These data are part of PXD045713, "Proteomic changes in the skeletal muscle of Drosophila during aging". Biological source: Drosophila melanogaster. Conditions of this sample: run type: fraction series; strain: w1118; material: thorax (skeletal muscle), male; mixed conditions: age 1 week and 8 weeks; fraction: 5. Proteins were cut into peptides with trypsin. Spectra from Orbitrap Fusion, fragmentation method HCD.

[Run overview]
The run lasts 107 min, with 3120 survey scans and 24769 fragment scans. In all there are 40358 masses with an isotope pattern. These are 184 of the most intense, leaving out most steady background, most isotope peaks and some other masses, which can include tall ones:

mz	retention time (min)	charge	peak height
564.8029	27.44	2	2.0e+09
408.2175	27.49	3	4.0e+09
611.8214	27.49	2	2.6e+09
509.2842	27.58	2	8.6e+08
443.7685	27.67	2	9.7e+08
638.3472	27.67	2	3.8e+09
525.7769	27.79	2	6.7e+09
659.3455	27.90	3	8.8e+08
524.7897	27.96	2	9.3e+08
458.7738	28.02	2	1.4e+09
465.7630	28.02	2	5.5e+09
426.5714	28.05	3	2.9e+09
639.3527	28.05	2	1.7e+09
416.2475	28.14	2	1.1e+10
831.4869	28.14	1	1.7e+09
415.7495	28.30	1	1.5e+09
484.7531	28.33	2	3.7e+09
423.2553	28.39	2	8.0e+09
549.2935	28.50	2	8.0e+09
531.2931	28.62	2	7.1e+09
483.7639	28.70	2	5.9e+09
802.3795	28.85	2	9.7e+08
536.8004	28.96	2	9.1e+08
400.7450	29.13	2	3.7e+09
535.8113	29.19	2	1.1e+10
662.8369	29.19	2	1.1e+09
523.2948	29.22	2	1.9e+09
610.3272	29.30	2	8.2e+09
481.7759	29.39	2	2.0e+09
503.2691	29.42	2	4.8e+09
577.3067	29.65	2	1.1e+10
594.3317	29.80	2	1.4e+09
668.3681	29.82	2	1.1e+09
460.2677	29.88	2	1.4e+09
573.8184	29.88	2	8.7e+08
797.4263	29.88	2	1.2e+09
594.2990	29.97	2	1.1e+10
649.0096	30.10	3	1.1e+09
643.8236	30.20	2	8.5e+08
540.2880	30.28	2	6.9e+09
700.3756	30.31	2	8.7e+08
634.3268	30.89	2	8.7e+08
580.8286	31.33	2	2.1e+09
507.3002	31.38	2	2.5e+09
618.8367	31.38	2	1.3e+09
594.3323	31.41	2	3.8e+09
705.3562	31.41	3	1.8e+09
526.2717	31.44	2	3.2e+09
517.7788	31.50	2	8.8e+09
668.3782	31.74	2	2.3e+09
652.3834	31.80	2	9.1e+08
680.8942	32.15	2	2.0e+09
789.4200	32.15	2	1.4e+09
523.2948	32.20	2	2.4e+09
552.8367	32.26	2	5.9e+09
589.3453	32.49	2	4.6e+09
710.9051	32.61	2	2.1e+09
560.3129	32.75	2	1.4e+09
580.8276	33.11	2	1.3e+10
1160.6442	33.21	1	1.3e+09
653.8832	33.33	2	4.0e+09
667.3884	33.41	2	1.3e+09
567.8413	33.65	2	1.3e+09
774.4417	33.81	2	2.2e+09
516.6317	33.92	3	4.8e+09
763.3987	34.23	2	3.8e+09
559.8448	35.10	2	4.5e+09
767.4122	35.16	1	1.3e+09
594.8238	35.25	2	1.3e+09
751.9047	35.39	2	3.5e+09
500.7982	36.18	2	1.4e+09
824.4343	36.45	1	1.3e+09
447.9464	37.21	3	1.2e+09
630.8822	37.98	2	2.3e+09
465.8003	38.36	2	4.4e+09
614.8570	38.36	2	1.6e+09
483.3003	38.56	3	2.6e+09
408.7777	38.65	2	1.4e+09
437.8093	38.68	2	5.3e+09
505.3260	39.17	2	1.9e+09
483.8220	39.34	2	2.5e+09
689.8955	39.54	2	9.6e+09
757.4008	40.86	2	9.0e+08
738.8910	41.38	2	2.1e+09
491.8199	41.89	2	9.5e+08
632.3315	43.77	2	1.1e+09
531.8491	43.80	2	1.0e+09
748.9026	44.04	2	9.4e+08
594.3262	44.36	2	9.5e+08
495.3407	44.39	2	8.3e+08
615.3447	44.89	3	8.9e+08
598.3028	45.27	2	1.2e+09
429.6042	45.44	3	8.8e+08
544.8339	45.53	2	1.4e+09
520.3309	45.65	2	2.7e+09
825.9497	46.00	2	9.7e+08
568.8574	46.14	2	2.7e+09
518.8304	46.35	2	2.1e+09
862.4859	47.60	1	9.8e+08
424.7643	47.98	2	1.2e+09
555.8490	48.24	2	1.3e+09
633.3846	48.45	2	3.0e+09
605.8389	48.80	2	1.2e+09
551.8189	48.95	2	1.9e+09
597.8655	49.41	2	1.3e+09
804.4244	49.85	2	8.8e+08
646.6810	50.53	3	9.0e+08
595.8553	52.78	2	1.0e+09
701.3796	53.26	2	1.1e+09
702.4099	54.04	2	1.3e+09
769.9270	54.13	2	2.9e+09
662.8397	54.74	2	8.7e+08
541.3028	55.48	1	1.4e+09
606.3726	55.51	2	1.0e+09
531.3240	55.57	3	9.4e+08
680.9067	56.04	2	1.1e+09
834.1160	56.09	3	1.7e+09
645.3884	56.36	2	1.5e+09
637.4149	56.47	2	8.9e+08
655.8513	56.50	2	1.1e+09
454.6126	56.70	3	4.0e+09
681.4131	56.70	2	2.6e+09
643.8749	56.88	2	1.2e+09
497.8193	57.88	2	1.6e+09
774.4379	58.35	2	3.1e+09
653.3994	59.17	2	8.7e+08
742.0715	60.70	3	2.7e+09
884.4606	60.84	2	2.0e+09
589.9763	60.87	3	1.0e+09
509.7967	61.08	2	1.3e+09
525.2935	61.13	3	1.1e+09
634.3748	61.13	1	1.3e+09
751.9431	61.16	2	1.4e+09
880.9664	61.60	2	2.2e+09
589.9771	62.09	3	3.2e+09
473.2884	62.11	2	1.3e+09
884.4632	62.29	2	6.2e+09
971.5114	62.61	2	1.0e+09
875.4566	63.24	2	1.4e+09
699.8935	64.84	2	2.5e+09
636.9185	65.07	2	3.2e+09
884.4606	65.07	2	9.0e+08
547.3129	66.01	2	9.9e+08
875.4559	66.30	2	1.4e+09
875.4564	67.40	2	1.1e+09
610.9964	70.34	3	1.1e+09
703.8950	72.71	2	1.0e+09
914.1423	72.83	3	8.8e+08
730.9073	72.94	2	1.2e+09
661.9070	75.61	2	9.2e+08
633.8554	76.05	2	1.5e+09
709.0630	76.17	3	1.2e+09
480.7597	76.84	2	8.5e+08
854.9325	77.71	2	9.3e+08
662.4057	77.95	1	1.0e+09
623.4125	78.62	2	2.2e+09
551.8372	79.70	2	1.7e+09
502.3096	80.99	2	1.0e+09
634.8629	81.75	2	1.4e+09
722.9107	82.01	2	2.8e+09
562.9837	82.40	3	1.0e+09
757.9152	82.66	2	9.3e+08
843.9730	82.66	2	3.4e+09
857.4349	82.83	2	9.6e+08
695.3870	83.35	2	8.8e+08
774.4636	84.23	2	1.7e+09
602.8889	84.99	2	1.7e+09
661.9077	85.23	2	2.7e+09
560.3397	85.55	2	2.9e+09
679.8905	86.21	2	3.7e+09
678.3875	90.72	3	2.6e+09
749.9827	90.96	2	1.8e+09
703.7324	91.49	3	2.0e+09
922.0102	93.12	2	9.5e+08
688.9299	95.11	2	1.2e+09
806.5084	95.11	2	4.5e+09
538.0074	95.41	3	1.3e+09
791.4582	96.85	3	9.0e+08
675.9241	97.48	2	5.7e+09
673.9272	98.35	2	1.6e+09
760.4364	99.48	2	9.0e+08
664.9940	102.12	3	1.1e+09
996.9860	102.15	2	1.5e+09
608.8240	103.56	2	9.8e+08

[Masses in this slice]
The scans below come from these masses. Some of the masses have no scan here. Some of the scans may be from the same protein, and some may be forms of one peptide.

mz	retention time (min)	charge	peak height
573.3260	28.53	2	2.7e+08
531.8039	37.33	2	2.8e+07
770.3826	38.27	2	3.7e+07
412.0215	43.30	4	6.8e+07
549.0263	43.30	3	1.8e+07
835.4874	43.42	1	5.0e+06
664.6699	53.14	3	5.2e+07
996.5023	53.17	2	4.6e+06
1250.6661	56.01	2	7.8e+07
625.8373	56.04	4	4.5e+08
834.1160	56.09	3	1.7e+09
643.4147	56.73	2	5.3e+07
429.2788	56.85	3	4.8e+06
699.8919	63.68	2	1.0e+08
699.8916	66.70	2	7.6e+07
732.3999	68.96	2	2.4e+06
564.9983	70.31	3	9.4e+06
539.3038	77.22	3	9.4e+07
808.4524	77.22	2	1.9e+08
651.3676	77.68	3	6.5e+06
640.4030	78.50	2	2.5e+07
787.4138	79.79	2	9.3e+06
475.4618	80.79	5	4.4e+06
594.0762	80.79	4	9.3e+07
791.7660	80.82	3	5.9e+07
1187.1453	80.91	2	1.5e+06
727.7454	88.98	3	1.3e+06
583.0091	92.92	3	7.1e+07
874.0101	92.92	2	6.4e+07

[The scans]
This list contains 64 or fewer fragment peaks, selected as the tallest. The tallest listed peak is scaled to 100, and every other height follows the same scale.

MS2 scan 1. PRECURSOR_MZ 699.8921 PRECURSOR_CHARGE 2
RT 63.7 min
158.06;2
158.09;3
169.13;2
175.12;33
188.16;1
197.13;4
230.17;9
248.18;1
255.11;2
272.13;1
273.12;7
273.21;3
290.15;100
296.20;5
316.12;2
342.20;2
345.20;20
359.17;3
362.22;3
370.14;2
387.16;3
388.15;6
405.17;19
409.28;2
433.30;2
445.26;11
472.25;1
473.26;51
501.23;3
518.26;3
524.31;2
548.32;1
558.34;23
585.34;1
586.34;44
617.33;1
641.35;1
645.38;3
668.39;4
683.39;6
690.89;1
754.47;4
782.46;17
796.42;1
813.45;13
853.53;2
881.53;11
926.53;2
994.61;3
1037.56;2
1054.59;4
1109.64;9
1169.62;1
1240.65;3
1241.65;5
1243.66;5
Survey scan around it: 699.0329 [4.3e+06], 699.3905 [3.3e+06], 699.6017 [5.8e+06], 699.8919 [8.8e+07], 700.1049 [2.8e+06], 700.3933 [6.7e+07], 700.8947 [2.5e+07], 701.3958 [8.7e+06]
Annotated peaks:
175.12 y1
290.15 y2
405.17 y3
518.26 y4
617.33 y5
813.45 y7
926.53 y8
1054.59 y9
345.20 b1
473.26 b2
586.34 b3
683.39 b4
782.46 b5
881.53 b6
994.61 b7
1109.64 b8
158.09 y1-NH3
272.13 y2-H2O
273.12 y2-NH3
387.16 y3-H2O
388.15 y3-NH3
501.23 y4-NH3
796.42 y7-NH3
1037.56 y9-NH3
445.26 a2
558.34 a3
754.47 a5
853.53 a6
690.89 precursor-H2O++
169.13 internal PV-CO
197.13 internal PV
296.20 internal PVV
409.28 internal IPVV
524.31 internal PVVLD
230.17 whole tag
Sequences that fit:
1. [+229.1629]-DQIPVVLDDR (0.99)

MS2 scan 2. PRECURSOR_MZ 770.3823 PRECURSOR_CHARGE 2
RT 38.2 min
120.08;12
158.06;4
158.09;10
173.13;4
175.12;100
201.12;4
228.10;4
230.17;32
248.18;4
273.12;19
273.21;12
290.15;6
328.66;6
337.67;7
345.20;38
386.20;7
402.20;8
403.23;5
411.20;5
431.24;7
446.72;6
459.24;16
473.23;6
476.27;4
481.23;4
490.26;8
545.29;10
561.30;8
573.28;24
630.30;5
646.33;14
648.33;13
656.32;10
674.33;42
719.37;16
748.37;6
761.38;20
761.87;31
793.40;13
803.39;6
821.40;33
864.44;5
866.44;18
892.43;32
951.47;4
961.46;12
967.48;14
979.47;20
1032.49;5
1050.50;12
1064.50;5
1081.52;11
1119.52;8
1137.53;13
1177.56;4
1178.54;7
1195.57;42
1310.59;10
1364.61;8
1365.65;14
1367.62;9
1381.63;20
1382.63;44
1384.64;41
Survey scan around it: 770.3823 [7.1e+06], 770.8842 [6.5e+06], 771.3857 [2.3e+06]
Annotated peaks:
175.12 y1
290.15 y2
403.23 y3
490.26 y4
561.30 y5
648.33 y6
719.37 y7
866.44 y8
967.48 y9
1081.52 y10
1195.57 y11
345.20 b1
459.24 b2
573.28 b3
674.33 b4
821.40 b5
892.43 b6
979.47 b7
1050.50 b8
1137.53 b9
1365.65 b11
158.09 y1-NH3
273.12 y2-NH3
386.20 y3-NH3
473.23 y4-NH3
1064.50 y10-NH3
1177.56 y11-H2O
1178.54 y11-NH3
656.32 b4-H2O
803.39 b5-H2O
961.46 b7-H2O
1032.49 b8-H2O
1119.52 b9-H2O
431.24 a2
545.29 a3
646.33 a4
793.40 a5
864.44 a6
951.47 a7
761.38 precursor-H2O++
761.87 precursor-NH3++
173.13 internal SL-CO
201.12 internal SL
120.08 Imm-F
230.17 whole tag
Sequences that fit:
1. [+229.1629]-DNNTFASASLDR (0.99)

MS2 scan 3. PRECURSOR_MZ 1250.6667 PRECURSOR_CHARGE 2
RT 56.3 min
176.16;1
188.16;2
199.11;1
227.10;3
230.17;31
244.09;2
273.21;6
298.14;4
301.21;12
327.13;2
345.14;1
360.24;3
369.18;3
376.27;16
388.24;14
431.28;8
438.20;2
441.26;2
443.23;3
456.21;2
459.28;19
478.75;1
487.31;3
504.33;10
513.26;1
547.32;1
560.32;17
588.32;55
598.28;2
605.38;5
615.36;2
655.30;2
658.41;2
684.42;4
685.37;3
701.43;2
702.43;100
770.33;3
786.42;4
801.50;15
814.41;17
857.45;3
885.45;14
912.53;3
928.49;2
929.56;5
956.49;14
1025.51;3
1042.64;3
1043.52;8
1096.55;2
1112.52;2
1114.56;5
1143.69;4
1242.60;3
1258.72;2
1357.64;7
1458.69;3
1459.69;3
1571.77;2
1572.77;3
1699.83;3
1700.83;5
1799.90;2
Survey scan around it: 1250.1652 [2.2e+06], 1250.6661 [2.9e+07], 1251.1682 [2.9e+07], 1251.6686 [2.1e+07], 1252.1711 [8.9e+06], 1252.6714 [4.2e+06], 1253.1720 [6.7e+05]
Annotated peaks:
376.27 y1
504.33 y2
605.38 y3
702.43 y4
801.50 y5
929.56 y6
1042.64 y7
1143.69 y8
1258.72 y9
301.21 b1
388.24 b2
459.28 b3
588.32 b4
685.37 b5
814.41 b6
885.45 b7
956.49 b8
1043.52 b9
1114.56 b10
1242.60 b11
1357.64 b12
1458.69 b13
1571.77 b14
1699.83 b15
487.31 y2-NH3
684.42 y4-H2O
912.53 y6-NH3
441.26 b3-H2O
1025.51 b9-H2O
1096.55 b10-H2O
273.21 a1
360.24 a2
431.28 a3
560.32 a4
786.42 a6
857.45 a7
928.49 a8
199.11 internal PT
227.10 internal EP
244.09 internal QD
298.14 internal AEP
327.13 internal QDT-H2O
345.14 internal QDT
369.18 internal PEAA
456.21 internal PEAAS
230.17 whole tag
1459.69 b13 M+1
1572.77 b14 M+1
1700.83 b15 M+1
Sequences that fit:
1. [+229.1629]-ASAEPEAASAQDTLQVPTQK[+229.1629] (0.99)

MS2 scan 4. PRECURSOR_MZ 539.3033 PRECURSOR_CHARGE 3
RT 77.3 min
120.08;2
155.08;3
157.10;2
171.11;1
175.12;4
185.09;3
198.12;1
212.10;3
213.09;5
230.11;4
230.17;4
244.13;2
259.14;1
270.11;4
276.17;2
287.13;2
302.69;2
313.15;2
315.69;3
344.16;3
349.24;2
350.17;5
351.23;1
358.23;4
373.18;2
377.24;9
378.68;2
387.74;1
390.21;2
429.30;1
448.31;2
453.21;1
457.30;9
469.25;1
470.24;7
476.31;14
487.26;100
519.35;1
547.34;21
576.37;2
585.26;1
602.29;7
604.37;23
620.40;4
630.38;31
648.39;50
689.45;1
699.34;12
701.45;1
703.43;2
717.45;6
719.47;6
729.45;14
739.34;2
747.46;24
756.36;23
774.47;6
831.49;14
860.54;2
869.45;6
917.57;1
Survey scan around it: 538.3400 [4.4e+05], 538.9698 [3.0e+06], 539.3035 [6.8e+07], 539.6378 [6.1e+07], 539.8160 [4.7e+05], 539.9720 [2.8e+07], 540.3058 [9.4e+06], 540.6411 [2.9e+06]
Annotated peaks:
175.12 y1
276.17 y2
390.21 y3
487.26 y4
244.13 y4++
602.29 y5
699.34 y6
350.17 y6++
756.36 y7
378.68 y7++
869.45 y8
377.24 b1
476.31 b2
547.34 b3
648.39 b4
747.46 b5
860.54 b6
917.57 b7
259.14 y2-NH3
373.18 y3-NH3
469.25 y4-H2O
470.24 y4-NH3
585.26 y5-NH3
739.34 y7-NH3
630.38 b4-H2O
729.45 b5-H2O
349.24 a1
448.31 a2
519.35 a3
620.40 a4
719.47 a5
155.08 internal GP
171.11 internal VA
185.09 internal PD-CO
212.10 internal PN
213.09 internal PD
270.11 internal GPD
313.15 internal PNT
120.08 Imm-F
230.17 whole tag
Sequences that fit:
1. [+229.1629]-FVATVIGPDPNTR (0.99)

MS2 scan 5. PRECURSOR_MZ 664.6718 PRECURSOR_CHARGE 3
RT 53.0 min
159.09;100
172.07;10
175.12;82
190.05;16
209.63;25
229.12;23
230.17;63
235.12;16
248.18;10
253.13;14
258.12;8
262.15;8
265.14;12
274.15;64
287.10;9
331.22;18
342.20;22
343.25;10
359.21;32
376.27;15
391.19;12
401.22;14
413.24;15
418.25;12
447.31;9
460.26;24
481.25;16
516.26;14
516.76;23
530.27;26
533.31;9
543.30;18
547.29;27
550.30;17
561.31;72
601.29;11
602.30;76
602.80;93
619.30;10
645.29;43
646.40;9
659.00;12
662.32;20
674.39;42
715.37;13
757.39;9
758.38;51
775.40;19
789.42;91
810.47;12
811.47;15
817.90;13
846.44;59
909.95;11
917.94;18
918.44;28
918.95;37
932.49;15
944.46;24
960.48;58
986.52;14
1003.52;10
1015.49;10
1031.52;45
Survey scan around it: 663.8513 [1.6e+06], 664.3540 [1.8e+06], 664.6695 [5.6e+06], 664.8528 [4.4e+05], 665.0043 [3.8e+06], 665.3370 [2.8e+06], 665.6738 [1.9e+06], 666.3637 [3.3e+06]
Annotated peaks:
175.12 y1
331.22 y2
418.25 y3
209.63 y3++
547.29 y4
274.15 y4++
662.32 y5
775.40 y6
481.25 y7++
516.76 y8++
602.30 y10++
359.21 b1
460.26 b2
561.31 b3
674.39 b4
789.42 b5
846.44 b6
960.48 b7
1031.52 b8
401.22 y3-NH3
530.27 y4-NH3
265.14 y4-H2O++
645.29 y5-NH3
757.39 y6-H2O
758.38 y6-NH3
944.46 y7-NH3
1015.49 y8-NH3
543.30 b3-H2O
533.31 a3
646.40 a4
932.49 a7
1003.52 a8
659.00 precursor-NH3+++
172.07 internal GN
229.12 internal LD
258.12 internal AW
287.10 internal DGN
159.09 Imm-W
230.17 whole tag
602.80 y10++ M+1
Sequences that fit:
1. [+229.1629]-ETTLDGNAWLDESRR (0.99)

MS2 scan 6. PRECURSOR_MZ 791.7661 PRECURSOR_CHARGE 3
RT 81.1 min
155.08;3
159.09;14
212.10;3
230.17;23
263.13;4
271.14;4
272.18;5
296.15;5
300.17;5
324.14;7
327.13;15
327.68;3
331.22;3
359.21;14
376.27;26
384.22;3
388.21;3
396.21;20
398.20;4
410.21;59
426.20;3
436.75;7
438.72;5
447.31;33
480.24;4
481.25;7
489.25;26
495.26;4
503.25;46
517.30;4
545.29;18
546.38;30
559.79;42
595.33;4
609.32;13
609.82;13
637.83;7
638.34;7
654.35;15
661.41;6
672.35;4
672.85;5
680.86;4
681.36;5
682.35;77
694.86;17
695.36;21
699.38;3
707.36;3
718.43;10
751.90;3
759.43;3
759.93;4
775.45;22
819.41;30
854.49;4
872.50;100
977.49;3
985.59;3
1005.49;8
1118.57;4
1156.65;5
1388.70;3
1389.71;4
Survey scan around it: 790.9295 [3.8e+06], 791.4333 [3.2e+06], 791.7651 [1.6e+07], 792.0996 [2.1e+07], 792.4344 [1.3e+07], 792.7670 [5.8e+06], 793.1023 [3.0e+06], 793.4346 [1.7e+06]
Annotated peaks:
376.27 y1
447.31 y2
546.38 y3
661.41 y4
718.43 y5
775.45 y6
872.50 y7
436.75 y7++
985.59 y8
1156.65 y10
359.21 b1
545.29 b2
682.35 b3
819.41 b4
410.21 b4++
1005.49 b5
503.25 b5++
1118.57 b6
559.79 b6++
609.32 b7++
637.83 b8++
1388.70 b9
694.86 b9++
854.49 y7-H2O
331.22 a1
517.30 a2
654.35 a3
977.49 a5
155.08 internal PG
212.10 internal PGG
271.14 internal VGN
272.18 internal WL-CO
296.15 internal WH-CO
300.17 internal WL
324.14 internal WH
327.13 internal PGGD
384.22 internal LVGN
426.20 internal PGGDV
159.09 Imm-W
230.17 whole tag
609.82 b7++ M+1
638.34 b8++ M+1
695.36 b9++ M+1
1389.71 b9 M+1
Sequences that fit:
1. [+229.1629]-EWHHWLVGNIPGGDVAK[+229.1629] (0.99)

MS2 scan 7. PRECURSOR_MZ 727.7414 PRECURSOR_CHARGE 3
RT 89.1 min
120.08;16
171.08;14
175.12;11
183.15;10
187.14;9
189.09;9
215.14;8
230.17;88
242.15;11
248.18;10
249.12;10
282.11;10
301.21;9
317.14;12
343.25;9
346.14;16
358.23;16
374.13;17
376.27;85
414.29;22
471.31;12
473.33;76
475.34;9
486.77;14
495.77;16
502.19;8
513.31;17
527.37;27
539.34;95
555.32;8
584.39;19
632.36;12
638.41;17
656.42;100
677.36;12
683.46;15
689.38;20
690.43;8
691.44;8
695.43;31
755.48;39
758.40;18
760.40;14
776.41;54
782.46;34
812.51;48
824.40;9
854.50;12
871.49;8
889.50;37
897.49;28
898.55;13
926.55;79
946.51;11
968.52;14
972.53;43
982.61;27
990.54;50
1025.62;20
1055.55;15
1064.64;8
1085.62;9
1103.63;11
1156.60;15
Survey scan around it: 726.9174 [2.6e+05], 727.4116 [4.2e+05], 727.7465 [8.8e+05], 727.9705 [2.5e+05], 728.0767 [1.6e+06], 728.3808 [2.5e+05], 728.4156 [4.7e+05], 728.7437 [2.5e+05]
Annotated peaks:
376.27 y1
539.34 y2
638.41 y3
695.43 y4
782.46 y5
897.49 y6
968.52 y7
1055.55 y8
1156.60 y9
301.21 b1
414.29 b2
527.37 b3
656.42 b4
755.48 b5
812.51 b6
926.55 b7
1025.62 b8
898.55 a7
171.08 internal TS-H2O
189.09 internal TS
230.17 whole tag
Sequences that fit:
1. [+229.1629]-AILEVGNVTSADSGVYK[+229.1629] (0.99)

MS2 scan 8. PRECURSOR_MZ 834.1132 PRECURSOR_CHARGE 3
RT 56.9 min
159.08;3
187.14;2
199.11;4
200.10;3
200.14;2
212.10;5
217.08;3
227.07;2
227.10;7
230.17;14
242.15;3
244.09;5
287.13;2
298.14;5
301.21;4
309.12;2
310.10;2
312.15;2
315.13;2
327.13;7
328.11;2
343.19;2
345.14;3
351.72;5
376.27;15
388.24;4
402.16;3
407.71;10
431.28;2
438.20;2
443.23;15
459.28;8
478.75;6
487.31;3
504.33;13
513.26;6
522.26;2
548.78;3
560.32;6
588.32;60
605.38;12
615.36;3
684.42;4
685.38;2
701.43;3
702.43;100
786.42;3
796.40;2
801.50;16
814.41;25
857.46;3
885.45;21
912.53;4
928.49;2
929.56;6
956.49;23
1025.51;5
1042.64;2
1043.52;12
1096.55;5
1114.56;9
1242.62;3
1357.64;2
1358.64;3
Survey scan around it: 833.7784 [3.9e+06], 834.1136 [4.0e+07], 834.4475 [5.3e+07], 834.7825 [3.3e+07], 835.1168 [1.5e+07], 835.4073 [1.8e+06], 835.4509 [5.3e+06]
Same neutral mass as scan 3, in a different charge state. Shared peaks include scan 3's b12, y1, y2, y3, y4, y5, y6 and y7.
Annotated peaks:
376.27 y1
504.33 y2
605.38 y3
702.43 y4
351.72 y4++
801.50 y5
929.56 y6
1042.64 y7
301.21 b1
388.24 b2
459.28 b3
588.32 b4
685.38 b5
814.41 b6
885.45 b7
956.49 b8
1043.52 b9
1114.56 b10
1242.62 b11
1357.64 b12
487.31 y2-NH3
684.42 y4-H2O
912.53 y6-NH3
796.40 b6-H2O
1025.51 b9-H2O
1096.55 b10-H2O
431.28 a3
560.32 a4
786.42 a6
857.46 a7
928.49 a8
159.08 internal SA
199.11 internal PT
200.10 internal AQ
217.08 internal DT
227.10 internal EP
242.15 internal LQ
244.09 internal QD
287.13 internal SAQ
298.14 internal AEP
315.13 internal AQD
327.13 internal QDT-H2O
345.14 internal QDT
402.16 internal SAQD
230.17 whole tag
1358.64 b12 M+1
Sequences that fit:
1. [+229.1629]-ASAEPEAASAQDTLQVPTQK[+229.1629] (0.99)

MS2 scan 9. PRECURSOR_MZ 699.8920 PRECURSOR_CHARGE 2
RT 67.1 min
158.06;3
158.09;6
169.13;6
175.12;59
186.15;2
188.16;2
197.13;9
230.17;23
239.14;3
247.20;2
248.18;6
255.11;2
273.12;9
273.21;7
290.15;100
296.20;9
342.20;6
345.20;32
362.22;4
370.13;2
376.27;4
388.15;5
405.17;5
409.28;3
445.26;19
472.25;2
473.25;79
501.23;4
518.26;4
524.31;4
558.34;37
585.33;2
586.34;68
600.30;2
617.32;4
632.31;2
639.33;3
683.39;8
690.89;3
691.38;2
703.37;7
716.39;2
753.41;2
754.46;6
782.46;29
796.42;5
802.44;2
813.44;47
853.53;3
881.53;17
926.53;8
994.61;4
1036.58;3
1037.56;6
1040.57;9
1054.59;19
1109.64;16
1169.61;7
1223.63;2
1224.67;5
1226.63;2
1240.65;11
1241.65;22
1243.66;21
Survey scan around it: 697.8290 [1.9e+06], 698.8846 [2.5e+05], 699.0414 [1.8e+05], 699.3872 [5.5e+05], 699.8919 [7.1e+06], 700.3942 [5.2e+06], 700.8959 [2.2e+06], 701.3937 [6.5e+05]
The same precursor as scan 1, but 3 min later. Shared peaks include scan 1's y1, y2, y3, y4, y5, y7, y8 and y9.
Annotated peaks:
175.12 y1
290.15 y2
405.17 y3
518.26 y4
617.32 y5
716.39 y6
813.44 y7
926.53 y8
1054.59 y9
345.20 b1
473.25 b2
586.34 b3
683.39 b4
782.46 b5
881.53 b6
994.61 b7
1109.64 b8
1224.67 b9
158.09 y1-NH3
273.12 y2-NH3
388.15 y3-NH3
501.23 y4-NH3
600.30 y5-NH3
796.42 y7-NH3
1036.58 y9-H2O
1037.56 y9-NH3
445.26 a2
558.34 a3
754.46 a5
853.53 a6
690.89 precursor-H2O++
691.38 precursor-NH3++
169.13 internal PV-CO
197.13 internal PV
296.20 internal PVV
409.28 internal IPVV
524.31 internal PVVLD
639.33 internal PVVLDD
230.17 whole tag
Sequences that fit:
1. [+229.1629]-DQIPVVLDDR (0.99)

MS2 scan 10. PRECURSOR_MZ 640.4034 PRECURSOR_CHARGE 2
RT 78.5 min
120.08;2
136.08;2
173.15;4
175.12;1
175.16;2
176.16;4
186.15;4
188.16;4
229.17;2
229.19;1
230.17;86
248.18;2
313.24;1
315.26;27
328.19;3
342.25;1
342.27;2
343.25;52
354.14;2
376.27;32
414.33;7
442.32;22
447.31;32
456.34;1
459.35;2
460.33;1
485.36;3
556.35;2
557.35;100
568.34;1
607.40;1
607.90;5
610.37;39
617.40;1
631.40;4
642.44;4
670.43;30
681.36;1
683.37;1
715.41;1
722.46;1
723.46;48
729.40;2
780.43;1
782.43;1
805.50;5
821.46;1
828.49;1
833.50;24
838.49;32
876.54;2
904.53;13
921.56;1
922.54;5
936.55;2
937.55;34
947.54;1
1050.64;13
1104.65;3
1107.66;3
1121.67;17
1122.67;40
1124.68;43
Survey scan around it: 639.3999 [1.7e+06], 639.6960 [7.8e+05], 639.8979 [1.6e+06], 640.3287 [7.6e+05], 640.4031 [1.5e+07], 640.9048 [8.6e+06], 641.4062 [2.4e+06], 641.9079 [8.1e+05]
Annotated peaks:
376.27 y1
447.31 y2
610.37 y3
723.46 y4
838.49 y5
937.55 y6
343.25 b1
442.32 b2
557.35 b3
670.43 b4
833.50 b5
904.53 b6
821.46 y5-NH3
315.26 a1
414.33 a2
642.44 a4
805.50 a5
876.54 a6
631.40 precursor-H2O++
328.19 internal VDI
136.08 Imm-Y
230.17 whole tag
Sequences that fit:
1. [+229.1629]-LVDIYAK[+229.1629] (0.99)

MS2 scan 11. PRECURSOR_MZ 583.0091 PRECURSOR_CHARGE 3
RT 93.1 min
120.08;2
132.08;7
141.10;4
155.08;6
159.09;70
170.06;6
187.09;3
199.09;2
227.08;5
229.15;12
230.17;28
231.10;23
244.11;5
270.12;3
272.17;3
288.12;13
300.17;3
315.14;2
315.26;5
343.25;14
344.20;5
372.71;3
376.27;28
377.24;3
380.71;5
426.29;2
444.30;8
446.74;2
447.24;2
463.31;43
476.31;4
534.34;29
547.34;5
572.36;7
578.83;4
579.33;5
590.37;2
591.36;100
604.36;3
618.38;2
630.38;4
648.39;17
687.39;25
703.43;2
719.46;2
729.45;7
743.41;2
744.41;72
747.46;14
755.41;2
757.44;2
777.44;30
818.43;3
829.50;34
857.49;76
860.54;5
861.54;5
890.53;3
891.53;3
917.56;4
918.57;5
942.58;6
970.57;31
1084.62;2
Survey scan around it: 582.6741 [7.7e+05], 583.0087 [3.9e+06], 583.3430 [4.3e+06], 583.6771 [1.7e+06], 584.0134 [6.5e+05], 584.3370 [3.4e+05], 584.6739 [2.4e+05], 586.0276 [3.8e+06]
Annotated peaks:
376.27 y1
463.31 y2
534.34 y3
591.36 y4
777.44 y5
890.53 y6
343.25 b1
444.30 b2
572.36 b3
687.39 b4
744.41 b5
857.49 b6
970.57 b7
380.71 y5-NH3++
579.33 y9-H2O++
426.29 b2-H2O
315.26 a1
829.50 a6
942.58 a7
244.11 internal WG
272.17 internal LW-CO
300.17 internal LW
315.14 internal WGA
159.09 Imm-W
230.17 whole tag
891.53 y6 M+1
Sequences that fit:
1. [+229.1629]-ITQDGLLWGASK[+229.1629] (0.99)

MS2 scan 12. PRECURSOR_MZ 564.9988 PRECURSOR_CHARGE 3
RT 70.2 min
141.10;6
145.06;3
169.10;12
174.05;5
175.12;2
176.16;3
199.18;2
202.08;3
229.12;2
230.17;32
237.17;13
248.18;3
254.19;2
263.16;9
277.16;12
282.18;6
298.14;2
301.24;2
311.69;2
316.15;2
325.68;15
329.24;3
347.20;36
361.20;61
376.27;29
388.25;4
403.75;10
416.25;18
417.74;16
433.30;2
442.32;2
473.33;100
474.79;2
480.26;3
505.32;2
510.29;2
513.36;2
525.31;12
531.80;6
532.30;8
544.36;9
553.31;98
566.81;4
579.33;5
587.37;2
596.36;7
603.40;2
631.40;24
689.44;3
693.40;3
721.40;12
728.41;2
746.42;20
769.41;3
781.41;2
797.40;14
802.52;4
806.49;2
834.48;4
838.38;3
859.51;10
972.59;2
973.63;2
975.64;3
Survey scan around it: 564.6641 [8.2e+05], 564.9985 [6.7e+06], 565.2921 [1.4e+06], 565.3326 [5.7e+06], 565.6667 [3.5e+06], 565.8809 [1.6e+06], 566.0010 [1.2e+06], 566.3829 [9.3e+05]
Annotated peaks:
376.27 y1
473.33 y2
237.17 y2++
544.36 y3
631.40 y4
746.42 y5
859.51 y6
972.59 y7
416.25 b1
553.31 b2
277.16 b2++
325.68 b3++
721.40 b4
361.20 b4++
834.48 b5
417.74 b5++
531.80 b7++
728.41 y5-H2O
388.25 a1
525.31 a2
693.40 a4
806.49 a5
141.10 internal PA-CO
169.10 internal PA
229.12 internal LD
282.18 internal PAI
298.14 internal LDS-H2O
316.15 internal LDS
510.29 internal PAILD
230.17 whole tag
Sequences that fit:
1. [+229.1629]-WHPAILDSAPK[+229.1629] (0.99)

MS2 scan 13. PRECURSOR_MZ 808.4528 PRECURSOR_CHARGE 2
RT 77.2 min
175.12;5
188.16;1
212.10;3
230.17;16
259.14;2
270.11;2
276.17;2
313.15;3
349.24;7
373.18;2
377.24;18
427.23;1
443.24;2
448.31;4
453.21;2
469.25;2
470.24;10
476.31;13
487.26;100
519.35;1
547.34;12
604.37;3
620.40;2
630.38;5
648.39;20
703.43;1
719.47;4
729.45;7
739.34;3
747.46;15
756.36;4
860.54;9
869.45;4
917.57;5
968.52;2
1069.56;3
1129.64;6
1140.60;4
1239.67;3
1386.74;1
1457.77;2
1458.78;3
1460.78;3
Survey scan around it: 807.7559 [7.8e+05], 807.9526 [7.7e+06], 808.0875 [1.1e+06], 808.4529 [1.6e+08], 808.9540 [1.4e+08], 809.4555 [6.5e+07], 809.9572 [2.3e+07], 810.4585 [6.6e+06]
Same neutral mass as scan 4, at another charge and at about the same time. The peaks in common include that scan's b5, b6, b7, y1, y2, y4, y7 and y8.
Annotated peaks:
175.12 y1
276.17 y2
487.26 y4
756.36 y7
869.45 y8
968.52 y9
1069.56 y10
1140.60 y11
1239.67 y12
377.24 b1
476.31 b2
547.34 b3
648.39 b4
747.46 b5
860.54 b6
917.57 b7
1129.64 b9
259.14 y2-NH3
373.18 y3-NH3
469.25 y4-H2O
470.24 y4-NH3
739.34 y7-NH3
630.38 b4-H2O
729.45 b5-H2O
349.24 a1
448.31 a2
519.35 a3
620.40 a4
719.47 a5
212.10 internal PN
270.11 internal GPD
313.15 internal PNT
230.17 whole tag
Sequences that fit:
1. [+229.1629]-FVATVIGPDPNTR (0.99)

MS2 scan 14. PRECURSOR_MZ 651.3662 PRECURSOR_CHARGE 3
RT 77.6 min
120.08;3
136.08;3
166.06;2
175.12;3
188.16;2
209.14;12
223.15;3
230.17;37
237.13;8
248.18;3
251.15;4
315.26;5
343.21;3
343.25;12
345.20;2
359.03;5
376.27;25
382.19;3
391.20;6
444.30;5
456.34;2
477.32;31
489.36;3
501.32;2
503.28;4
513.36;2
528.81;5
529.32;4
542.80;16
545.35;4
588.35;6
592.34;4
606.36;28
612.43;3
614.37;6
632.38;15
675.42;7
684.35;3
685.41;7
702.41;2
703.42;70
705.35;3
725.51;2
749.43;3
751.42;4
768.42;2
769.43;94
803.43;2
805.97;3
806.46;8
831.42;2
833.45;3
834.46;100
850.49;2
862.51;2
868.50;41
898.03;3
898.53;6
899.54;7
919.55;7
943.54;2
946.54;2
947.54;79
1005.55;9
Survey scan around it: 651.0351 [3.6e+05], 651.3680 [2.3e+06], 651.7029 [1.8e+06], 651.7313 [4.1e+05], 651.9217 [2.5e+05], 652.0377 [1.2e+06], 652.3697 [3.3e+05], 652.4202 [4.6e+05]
Annotated peaks:
376.27 y1
477.32 y2
606.36 y3
769.43 y4
868.50 y5
1005.55 y6
503.28 y6++
343.25 b1
444.30 b2
545.35 b3
632.38 b4
703.42 b5
834.46 b6
947.54 b7
542.80 b8++
592.34 b9++
588.35 y3-H2O
751.42 y4-H2O
850.49 y5-H2O
614.37 b4-H2O
685.41 b5-H2O
315.26 a1
675.42 a5
806.46 a6
919.55 a7
209.14 internal HV-CO
223.15 internal LH-CO
237.13 internal HV
251.15 internal LH
382.19 internal MLH
136.08 Imm-Y
230.17 whole tag
Sequences that fit:
1. [+229.1629]-ITTSAMLHVYETK[+229.1629] (0.99)

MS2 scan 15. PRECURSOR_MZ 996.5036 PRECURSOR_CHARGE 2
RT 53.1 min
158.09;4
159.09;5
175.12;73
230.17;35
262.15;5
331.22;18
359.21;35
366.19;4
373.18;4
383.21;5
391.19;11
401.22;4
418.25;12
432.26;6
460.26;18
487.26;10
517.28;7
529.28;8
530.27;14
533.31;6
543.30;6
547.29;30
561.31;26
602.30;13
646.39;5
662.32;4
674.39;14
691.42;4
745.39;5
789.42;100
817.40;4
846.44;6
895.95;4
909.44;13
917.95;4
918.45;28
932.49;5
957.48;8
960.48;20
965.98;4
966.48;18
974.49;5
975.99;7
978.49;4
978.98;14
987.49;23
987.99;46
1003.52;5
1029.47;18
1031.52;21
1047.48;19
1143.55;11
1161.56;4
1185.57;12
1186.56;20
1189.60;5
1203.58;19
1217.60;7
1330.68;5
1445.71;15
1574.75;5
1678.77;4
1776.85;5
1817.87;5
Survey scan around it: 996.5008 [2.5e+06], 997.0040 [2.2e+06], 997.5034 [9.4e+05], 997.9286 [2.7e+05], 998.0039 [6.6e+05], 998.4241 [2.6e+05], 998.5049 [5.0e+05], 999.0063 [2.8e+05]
The same neutral mass as scan 5, at another charge and at about the same time. Shared peaks include scan 5's b7, b8, y1, y2, y3, y4, y5 and y10++.
Annotated peaks:
175.12 y1
331.22 y2
418.25 y3
547.29 y4
662.32 y5
1203.58 y10
602.30 y10++
817.40 y14++
359.21 b1
460.26 b2
561.31 b3
674.39 b4
789.42 b5
846.44 b6
960.48 b7
1031.52 b8
1217.60 b9
1330.68 b10
1445.71 b11
1574.75 b12
1817.87 b14
909.44 b14++
158.09 y1-NH3
401.22 y3-NH3
529.28 y4-H2O
530.27 y4-NH3
1185.57 y10-H2O
1186.56 y10-NH3
543.30 b3-H2O
432.26 a2
533.31 a3
646.39 a4
932.49 a7
1003.52 a8
1189.60 a9
987.49 precursor-H2O++
987.99 precursor-NH3++
373.18 internal ESR
159.09 Imm-W
230.17 whole tag
Sequences that fit:
1. [+229.1629]-ETTLDGNAWLDESRR (0.99)

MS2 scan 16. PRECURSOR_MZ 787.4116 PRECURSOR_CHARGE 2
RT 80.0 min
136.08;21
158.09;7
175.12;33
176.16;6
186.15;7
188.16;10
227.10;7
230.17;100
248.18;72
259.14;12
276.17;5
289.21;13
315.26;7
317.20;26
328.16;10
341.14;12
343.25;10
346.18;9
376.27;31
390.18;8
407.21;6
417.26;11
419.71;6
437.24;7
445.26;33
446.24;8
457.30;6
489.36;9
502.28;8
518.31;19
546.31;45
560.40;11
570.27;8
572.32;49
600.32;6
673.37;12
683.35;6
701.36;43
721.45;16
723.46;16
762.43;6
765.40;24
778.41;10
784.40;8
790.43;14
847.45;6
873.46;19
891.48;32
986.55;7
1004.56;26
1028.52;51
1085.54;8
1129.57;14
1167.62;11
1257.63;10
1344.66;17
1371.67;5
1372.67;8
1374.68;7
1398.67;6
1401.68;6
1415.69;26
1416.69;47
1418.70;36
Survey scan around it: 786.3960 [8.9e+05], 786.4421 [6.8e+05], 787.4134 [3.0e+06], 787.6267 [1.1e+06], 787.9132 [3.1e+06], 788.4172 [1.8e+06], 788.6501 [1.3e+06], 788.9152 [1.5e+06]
Annotated peaks:
175.12 y1
276.17 y2
407.21 y3
570.27 y4
683.35 y5
784.40 y6
1028.52 y8
1129.57 y9
1257.63 y10
317.20 b1
445.26 b2
546.31 b3
790.43 b5
891.48 b6
1004.56 b7
1167.62 b8
158.09 y1-NH3
259.14 y2-NH3
390.18 y3-NH3
873.46 b6-H2O
986.55 b7-H2O
289.21 a1
417.26 a2
518.31 a3
762.43 a5
778.41 precursor-H2O++
328.16 internal TPF-H2O
346.18 internal TPF
136.08 Imm-Y
230.17 whole tag
Sequences that fit:
1. [+229.1629]-SQTPFTLYMTR (0.99)

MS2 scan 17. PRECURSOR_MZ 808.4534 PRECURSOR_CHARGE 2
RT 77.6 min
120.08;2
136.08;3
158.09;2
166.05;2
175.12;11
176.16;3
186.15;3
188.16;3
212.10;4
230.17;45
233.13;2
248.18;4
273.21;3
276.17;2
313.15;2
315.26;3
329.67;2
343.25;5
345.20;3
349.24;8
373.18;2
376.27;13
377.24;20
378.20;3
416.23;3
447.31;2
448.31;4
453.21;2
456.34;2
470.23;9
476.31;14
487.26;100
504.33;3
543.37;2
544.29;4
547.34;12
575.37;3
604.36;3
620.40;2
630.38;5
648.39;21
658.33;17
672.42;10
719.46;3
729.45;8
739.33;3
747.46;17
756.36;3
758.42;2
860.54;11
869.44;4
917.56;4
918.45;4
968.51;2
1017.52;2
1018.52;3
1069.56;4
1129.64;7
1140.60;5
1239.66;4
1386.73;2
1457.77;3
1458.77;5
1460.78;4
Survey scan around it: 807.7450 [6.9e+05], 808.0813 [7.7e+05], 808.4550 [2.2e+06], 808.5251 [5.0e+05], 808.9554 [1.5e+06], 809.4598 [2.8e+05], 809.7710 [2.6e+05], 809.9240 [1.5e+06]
Same precursor as scan 13 and at about the same time. Shared peaks include that scan's y2, y4, y7, y8, y9, y10, y11 and y12.
Annotated peaks:
175.12 y1
276.17 y2
487.26 y4
756.36 y7
869.44 y8
968.51 y9
1069.56 y10
1140.60 y11
1239.66 y12
377.24 b1
476.31 b2
547.34 b3
648.39 b4
747.46 b5
860.54 b6
917.56 b7
1129.64 b9
158.09 y1-NH3
373.18 y3-NH3
470.23 y4-NH3
739.33 y7-NH3
630.38 b4-H2O
729.45 b5-H2O
349.24 a1
448.31 a2
620.40 a4
719.46 a5
212.10 internal PN
313.15 internal PNT
120.08 Imm-F
230.17 whole tag
Sequences that fit:
1. [+229.1629]-FVATVIGPDPNTR (0.99)

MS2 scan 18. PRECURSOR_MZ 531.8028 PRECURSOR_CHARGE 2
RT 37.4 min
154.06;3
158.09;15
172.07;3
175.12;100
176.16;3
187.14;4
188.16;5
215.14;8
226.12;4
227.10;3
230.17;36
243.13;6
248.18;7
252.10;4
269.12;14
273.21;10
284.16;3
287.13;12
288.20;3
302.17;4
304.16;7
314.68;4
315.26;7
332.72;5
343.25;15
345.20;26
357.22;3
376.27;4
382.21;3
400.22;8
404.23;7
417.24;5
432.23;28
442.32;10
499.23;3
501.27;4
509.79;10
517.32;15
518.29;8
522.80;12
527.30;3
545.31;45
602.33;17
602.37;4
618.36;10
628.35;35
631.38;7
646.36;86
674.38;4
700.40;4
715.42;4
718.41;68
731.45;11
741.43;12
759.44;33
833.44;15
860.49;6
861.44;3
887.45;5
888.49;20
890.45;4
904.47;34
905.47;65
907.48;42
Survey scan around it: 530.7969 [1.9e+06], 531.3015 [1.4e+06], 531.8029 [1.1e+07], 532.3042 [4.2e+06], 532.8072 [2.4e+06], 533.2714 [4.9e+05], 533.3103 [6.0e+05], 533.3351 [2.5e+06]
Annotated peaks:
175.12 y1
304.16 y2
417.24 y3
518.29 y4
631.38 y5
718.41 y6
345.20 b1
432.23 b2
545.31 b3
646.36 b4
759.44 b5
888.49 b6
158.09 y1-NH3
287.13 y2-NH3
400.22 y3-NH3
501.27 y4-NH3
700.40 y6-H2O
527.30 b3-H2O
628.35 b4-H2O
741.43 b5-H2O
404.23 a2
517.32 a3
618.36 a4
731.45 a5
860.49 a6
522.80 precursor-H2O++
187.14 internal LT-CO
215.14 internal LT
243.13 internal LE
284.16 internal SLT-H2O
302.17 internal SLT
230.17 whole tag
Sequences that fit:
1. [+229.1629]-DSLTLER (0.99)

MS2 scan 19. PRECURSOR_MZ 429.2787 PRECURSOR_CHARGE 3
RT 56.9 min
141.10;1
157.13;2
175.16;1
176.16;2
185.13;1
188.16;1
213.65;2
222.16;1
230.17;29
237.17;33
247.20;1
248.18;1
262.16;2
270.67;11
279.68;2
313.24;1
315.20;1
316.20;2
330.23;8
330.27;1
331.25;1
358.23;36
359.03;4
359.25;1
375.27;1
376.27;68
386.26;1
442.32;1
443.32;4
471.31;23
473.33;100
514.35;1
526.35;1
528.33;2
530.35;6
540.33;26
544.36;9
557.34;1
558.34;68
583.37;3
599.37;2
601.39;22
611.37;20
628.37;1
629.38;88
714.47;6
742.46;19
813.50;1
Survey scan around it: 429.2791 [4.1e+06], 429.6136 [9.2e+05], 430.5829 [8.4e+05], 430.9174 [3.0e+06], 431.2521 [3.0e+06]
Annotated peaks:
376.27 y1
473.33 y2
237.17 y2++
544.36 y3
358.23 b1
471.31 b2
558.34 b3
629.38 b4
742.46 b5
813.50 b6
359.25 y1-NH3
526.35 y3-H2O
540.33 b3-H2O
611.37 b4-H2O
330.23 a1
443.32 a2
530.35 a3
601.39 a4
714.47 a5
157.13 internal AL-CO
185.13 internal AL
230.17 whole tag
Sequences that fit:
1. [+229.1629]-QLSALAPK[+229.1629] (0.99)

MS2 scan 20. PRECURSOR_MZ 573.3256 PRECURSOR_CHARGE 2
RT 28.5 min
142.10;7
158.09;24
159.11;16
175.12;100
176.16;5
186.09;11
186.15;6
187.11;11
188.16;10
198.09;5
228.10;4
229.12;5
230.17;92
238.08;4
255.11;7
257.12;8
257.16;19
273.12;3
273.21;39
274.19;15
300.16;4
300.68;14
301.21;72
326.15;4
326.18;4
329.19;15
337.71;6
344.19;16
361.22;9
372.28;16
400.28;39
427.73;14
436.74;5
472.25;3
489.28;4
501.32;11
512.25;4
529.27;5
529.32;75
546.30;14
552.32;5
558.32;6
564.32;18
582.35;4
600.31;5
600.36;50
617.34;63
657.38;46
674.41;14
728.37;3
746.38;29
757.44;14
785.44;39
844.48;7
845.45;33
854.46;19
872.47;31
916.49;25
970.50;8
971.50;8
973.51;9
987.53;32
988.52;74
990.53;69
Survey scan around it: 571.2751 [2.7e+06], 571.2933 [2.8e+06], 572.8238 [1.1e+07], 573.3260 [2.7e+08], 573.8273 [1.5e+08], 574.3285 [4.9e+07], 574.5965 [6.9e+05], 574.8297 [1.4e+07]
Annotated peaks:
175.12 y1
274.19 y2
361.22 y3
489.28 y4
546.30 y5
617.34 y6
746.38 y7
845.45 y8
301.21 b1
400.28 b2
529.32 b3
600.36 b4
657.38 b5
785.44 b6
872.47 b7
158.09 y1-NH3
257.16 y2-NH3
344.19 y3-NH3
472.25 y4-NH3
529.27 y5-NH3
600.31 y6-NH3
728.37 y7-H2O
582.35 b4-H2O
854.46 b7-H2O
273.21 a1
372.28 a2
501.32 a3
757.44 a6
844.48 a7
564.32 precursor-H2O++
159.11 internal SV-CO
186.09 internal GQ
187.11 internal SV
229.12 internal VE
255.11 internal GQS-H2O
257.12 internal AGQ
273.12 internal GQS
300.16 internal VEA
230.17 whole tag
Sequences that fit:
1. [+229.1629]-AVEAGQSVR (0.99)

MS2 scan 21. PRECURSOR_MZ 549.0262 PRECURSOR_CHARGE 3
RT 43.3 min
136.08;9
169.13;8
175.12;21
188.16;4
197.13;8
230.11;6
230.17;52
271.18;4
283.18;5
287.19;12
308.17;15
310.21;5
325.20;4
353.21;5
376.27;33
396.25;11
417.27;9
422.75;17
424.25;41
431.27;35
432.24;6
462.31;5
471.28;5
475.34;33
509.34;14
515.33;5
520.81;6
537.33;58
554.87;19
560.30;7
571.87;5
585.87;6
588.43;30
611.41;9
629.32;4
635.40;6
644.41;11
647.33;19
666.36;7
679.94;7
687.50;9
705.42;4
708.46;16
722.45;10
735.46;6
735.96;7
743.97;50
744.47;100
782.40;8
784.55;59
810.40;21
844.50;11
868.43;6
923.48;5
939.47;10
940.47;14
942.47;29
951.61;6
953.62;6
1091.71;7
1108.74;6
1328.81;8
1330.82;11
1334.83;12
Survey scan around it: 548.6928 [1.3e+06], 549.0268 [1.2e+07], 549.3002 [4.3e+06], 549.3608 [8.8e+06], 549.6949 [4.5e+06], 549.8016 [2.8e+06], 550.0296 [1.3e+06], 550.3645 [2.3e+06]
Annotated peaks:
376.27 y1
475.34 y2
588.43 y3
687.50 y4
784.55 y5
1108.74 y8
554.87 y8++
611.41 y9++
679.94 y10++
287.19 b1
424.25 b2
537.33 b3
705.42 b5
353.21 b5++
431.27 b6++
585.87 b9++
635.40 b10++
462.31 y6-NH3++
1091.71 y8-NH3
844.50 b6-NH3
422.75 b6-NH3++
471.28 b7-NH3++
520.81 b8-NH3++
396.25 a2
509.34 a3
169.13 internal PV-CO
197.13 internal PV
310.21 internal PVI
325.20 internal PAR
230.17 whole tag
Sequences that fit:
1. [+229.1629]-GHLPARPVIVK[+229.1629] (0.99)

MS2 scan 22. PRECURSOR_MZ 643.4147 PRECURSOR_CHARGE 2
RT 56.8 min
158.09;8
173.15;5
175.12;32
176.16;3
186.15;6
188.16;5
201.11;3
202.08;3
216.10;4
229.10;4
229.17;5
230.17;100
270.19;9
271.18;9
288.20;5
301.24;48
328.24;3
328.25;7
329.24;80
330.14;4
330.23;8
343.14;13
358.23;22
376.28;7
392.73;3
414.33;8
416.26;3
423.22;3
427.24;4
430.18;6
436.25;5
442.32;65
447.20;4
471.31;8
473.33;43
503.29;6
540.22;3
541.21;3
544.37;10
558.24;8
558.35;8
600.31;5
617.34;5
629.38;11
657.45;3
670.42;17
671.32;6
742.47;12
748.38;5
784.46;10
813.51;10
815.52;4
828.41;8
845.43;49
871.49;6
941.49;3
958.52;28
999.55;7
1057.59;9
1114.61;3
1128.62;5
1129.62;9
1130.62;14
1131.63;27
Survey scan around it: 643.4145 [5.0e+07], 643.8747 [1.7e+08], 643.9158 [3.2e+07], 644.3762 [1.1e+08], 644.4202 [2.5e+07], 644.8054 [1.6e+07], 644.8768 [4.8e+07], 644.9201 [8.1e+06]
Same neutral mass as scan 19, in a different charge state and at about the same time. The peaks in common include that scan's b2, b3, b4, b5, b6, y1, y2 and y3.
Annotated peaks:
376.28 y1
473.33 y2
544.37 y3
657.45 y4
815.52 y6
358.23 b1
471.31 b2
558.35 b3
629.38 b4
742.47 b5
813.51 b6
330.23 a1
230.17 whole tag
Sequences that fit:
1. [+229.1629]-QLSALAPK[+229.1629] (0.99)

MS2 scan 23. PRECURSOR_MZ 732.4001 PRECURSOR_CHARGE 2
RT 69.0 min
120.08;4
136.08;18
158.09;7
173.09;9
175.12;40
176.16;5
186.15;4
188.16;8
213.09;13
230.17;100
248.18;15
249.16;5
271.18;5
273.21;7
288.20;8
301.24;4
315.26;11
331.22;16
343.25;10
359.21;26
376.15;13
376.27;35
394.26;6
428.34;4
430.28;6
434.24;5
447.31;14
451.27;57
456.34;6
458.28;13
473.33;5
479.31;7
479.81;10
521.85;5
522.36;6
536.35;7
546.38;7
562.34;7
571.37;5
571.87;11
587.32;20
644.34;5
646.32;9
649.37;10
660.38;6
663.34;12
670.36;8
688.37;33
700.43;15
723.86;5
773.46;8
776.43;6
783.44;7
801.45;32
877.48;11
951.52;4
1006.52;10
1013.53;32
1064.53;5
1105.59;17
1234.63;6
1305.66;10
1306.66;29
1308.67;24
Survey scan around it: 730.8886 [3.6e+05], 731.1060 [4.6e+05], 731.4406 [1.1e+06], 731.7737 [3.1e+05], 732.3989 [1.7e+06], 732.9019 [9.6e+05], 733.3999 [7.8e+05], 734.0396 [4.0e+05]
Annotated peaks:
175.12 y1
288.20 y2
451.27 y3
663.34 y5
776.43 y6
877.48 y7
1006.52 y8
1105.59 y9
359.21 b1
458.28 b2
587.32 b3
688.37 b4
801.45 b5
1013.53 b7
158.09 y1-NH3
271.18 y2-NH3
434.24 y3-NH3
646.32 y5-NH3
670.36 b4-H2O
783.44 b5-H2O
331.22 a1
430.28 a2
660.38 a4
773.46 a5
213.09 internal PD
376.15 internal PDY
136.08 Imm-Y
230.17 whole tag
Sequences that fit:
1. [+229.1629]-EVETLPDYIR (0.99)

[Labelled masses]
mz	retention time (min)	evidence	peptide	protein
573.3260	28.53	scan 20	[+229.1629]-AVEAGQSVR	Strn-Mlck
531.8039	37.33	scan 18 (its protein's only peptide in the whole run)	[+229.1629]-DSLTLER	Gli (rests on one peptide)
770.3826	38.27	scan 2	[+229.1629]-DNNTFASASLDR	beta'COP
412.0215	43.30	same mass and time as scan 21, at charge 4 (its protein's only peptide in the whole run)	[+229.1629]-GHLPARPVIVK[+229.1629]	RpL27A (rests on one peptide)
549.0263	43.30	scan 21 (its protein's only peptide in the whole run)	[+229.1629]-GHLPARPVIVK[+229.1629]	RpL27A (rests on one peptide)
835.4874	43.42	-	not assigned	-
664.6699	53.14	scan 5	[+229.1629]-ETTLDGNAWLDESRR	LManII
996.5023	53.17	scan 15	[+229.1629]-ETTLDGNAWLDESRR	LManII
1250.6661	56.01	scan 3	[+229.1629]-ASAEPEAASAQDTLQVPTQK[+229.1629]	Strn-Mlck
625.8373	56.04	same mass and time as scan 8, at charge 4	[+229.1629]-ASAEPEAASAQDTLQVPTQK[+229.1629]	Strn-Mlck
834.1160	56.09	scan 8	[+229.1629]-ASAEPEAASAQDTLQVPTQK[+229.1629]	Strn-Mlck
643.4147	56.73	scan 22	[+229.1629]-QLSALAPK[+229.1629]	LManII
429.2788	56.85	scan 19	[+229.1629]-QLSALAPK[+229.1629]	LManII
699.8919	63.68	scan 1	[+229.1629]-DQIPVVLDDR	Strn-Mlck
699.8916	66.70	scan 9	[+229.1629]-DQIPVVLDDR	Strn-Mlck
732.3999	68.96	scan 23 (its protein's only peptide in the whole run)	[+229.1629]-EVETLPDYIR	flap (rests on one peptide)
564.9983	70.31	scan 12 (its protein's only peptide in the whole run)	[+229.1629]-WHPAILDSAPK[+229.1629]	CG10214 (rests on one peptide)
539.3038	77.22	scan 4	[+229.1629]-FVATVIGPDPNTR	Strn-Mlck
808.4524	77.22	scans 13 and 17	[+229.1629]-FVATVIGPDPNTR	Strn-Mlck
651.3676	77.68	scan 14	[+229.1629]-ITTSAMLHVYETK[+229.1629]	Strn-Mlck
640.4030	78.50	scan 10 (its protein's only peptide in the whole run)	[+229.1629]-LVDIYAK[+229.1629]	SNF4Agamma (rests on one peptide)
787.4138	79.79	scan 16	[+229.1629]-SQTPFTLYMTR	Strn-Mlck
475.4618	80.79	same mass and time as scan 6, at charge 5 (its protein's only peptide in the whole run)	[+229.1629]-EWHHWLVGNIPGGDVAK[+229.1629]	GH25425p (Q9VK60) (rests on one peptide)
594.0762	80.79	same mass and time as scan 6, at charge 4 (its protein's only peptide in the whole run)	[+229.1629]-EWHHWLVGNIPGGDVAK[+229.1629]	GH25425p (Q9VK60) (rests on one peptide)
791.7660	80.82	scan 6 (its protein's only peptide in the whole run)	[+229.1629]-EWHHWLVGNIPGGDVAK[+229.1629]	GH25425p (Q9VK60) (rests on one peptide)
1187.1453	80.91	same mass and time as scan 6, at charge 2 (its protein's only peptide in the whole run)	[+229.1629]-EWHHWLVGNIPGGDVAK[+229.1629]	GH25425p (Q9VK60) (rests on one peptide)
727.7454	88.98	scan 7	[+229.1629]-AILEVGNVTSADSGVYK[+229.1629]	Strn-Mlck
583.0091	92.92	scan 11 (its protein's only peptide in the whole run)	[+229.1629]-ITQDGLLWGASK[+229.1629]	eEF1delta (rests on one peptide)
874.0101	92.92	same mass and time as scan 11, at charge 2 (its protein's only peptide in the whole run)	[+229.1629]-ITQDGLLWGASK[+229.1629]	eEF1delta (rests on one peptide)

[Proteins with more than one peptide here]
- Scans 1, 3, 4, 7, 8, 9, 13, 14, 16, 17 and 20: 7 peptides of Stretchin-Mlck, isoform R (Strn-Mlck, A1ZA73). These scans cover residues 13-32, 56-66, 466-474, 734-746, 769-785, 851-860 and 1049-1061 of its 1918 residues.
- Scans 5, 15, 19 and 22: 2 peptides of Alpha-mannosidase (LManII, Q9VKV1). These scans cover residues 397-404 and 955-969 of its 1080 residues.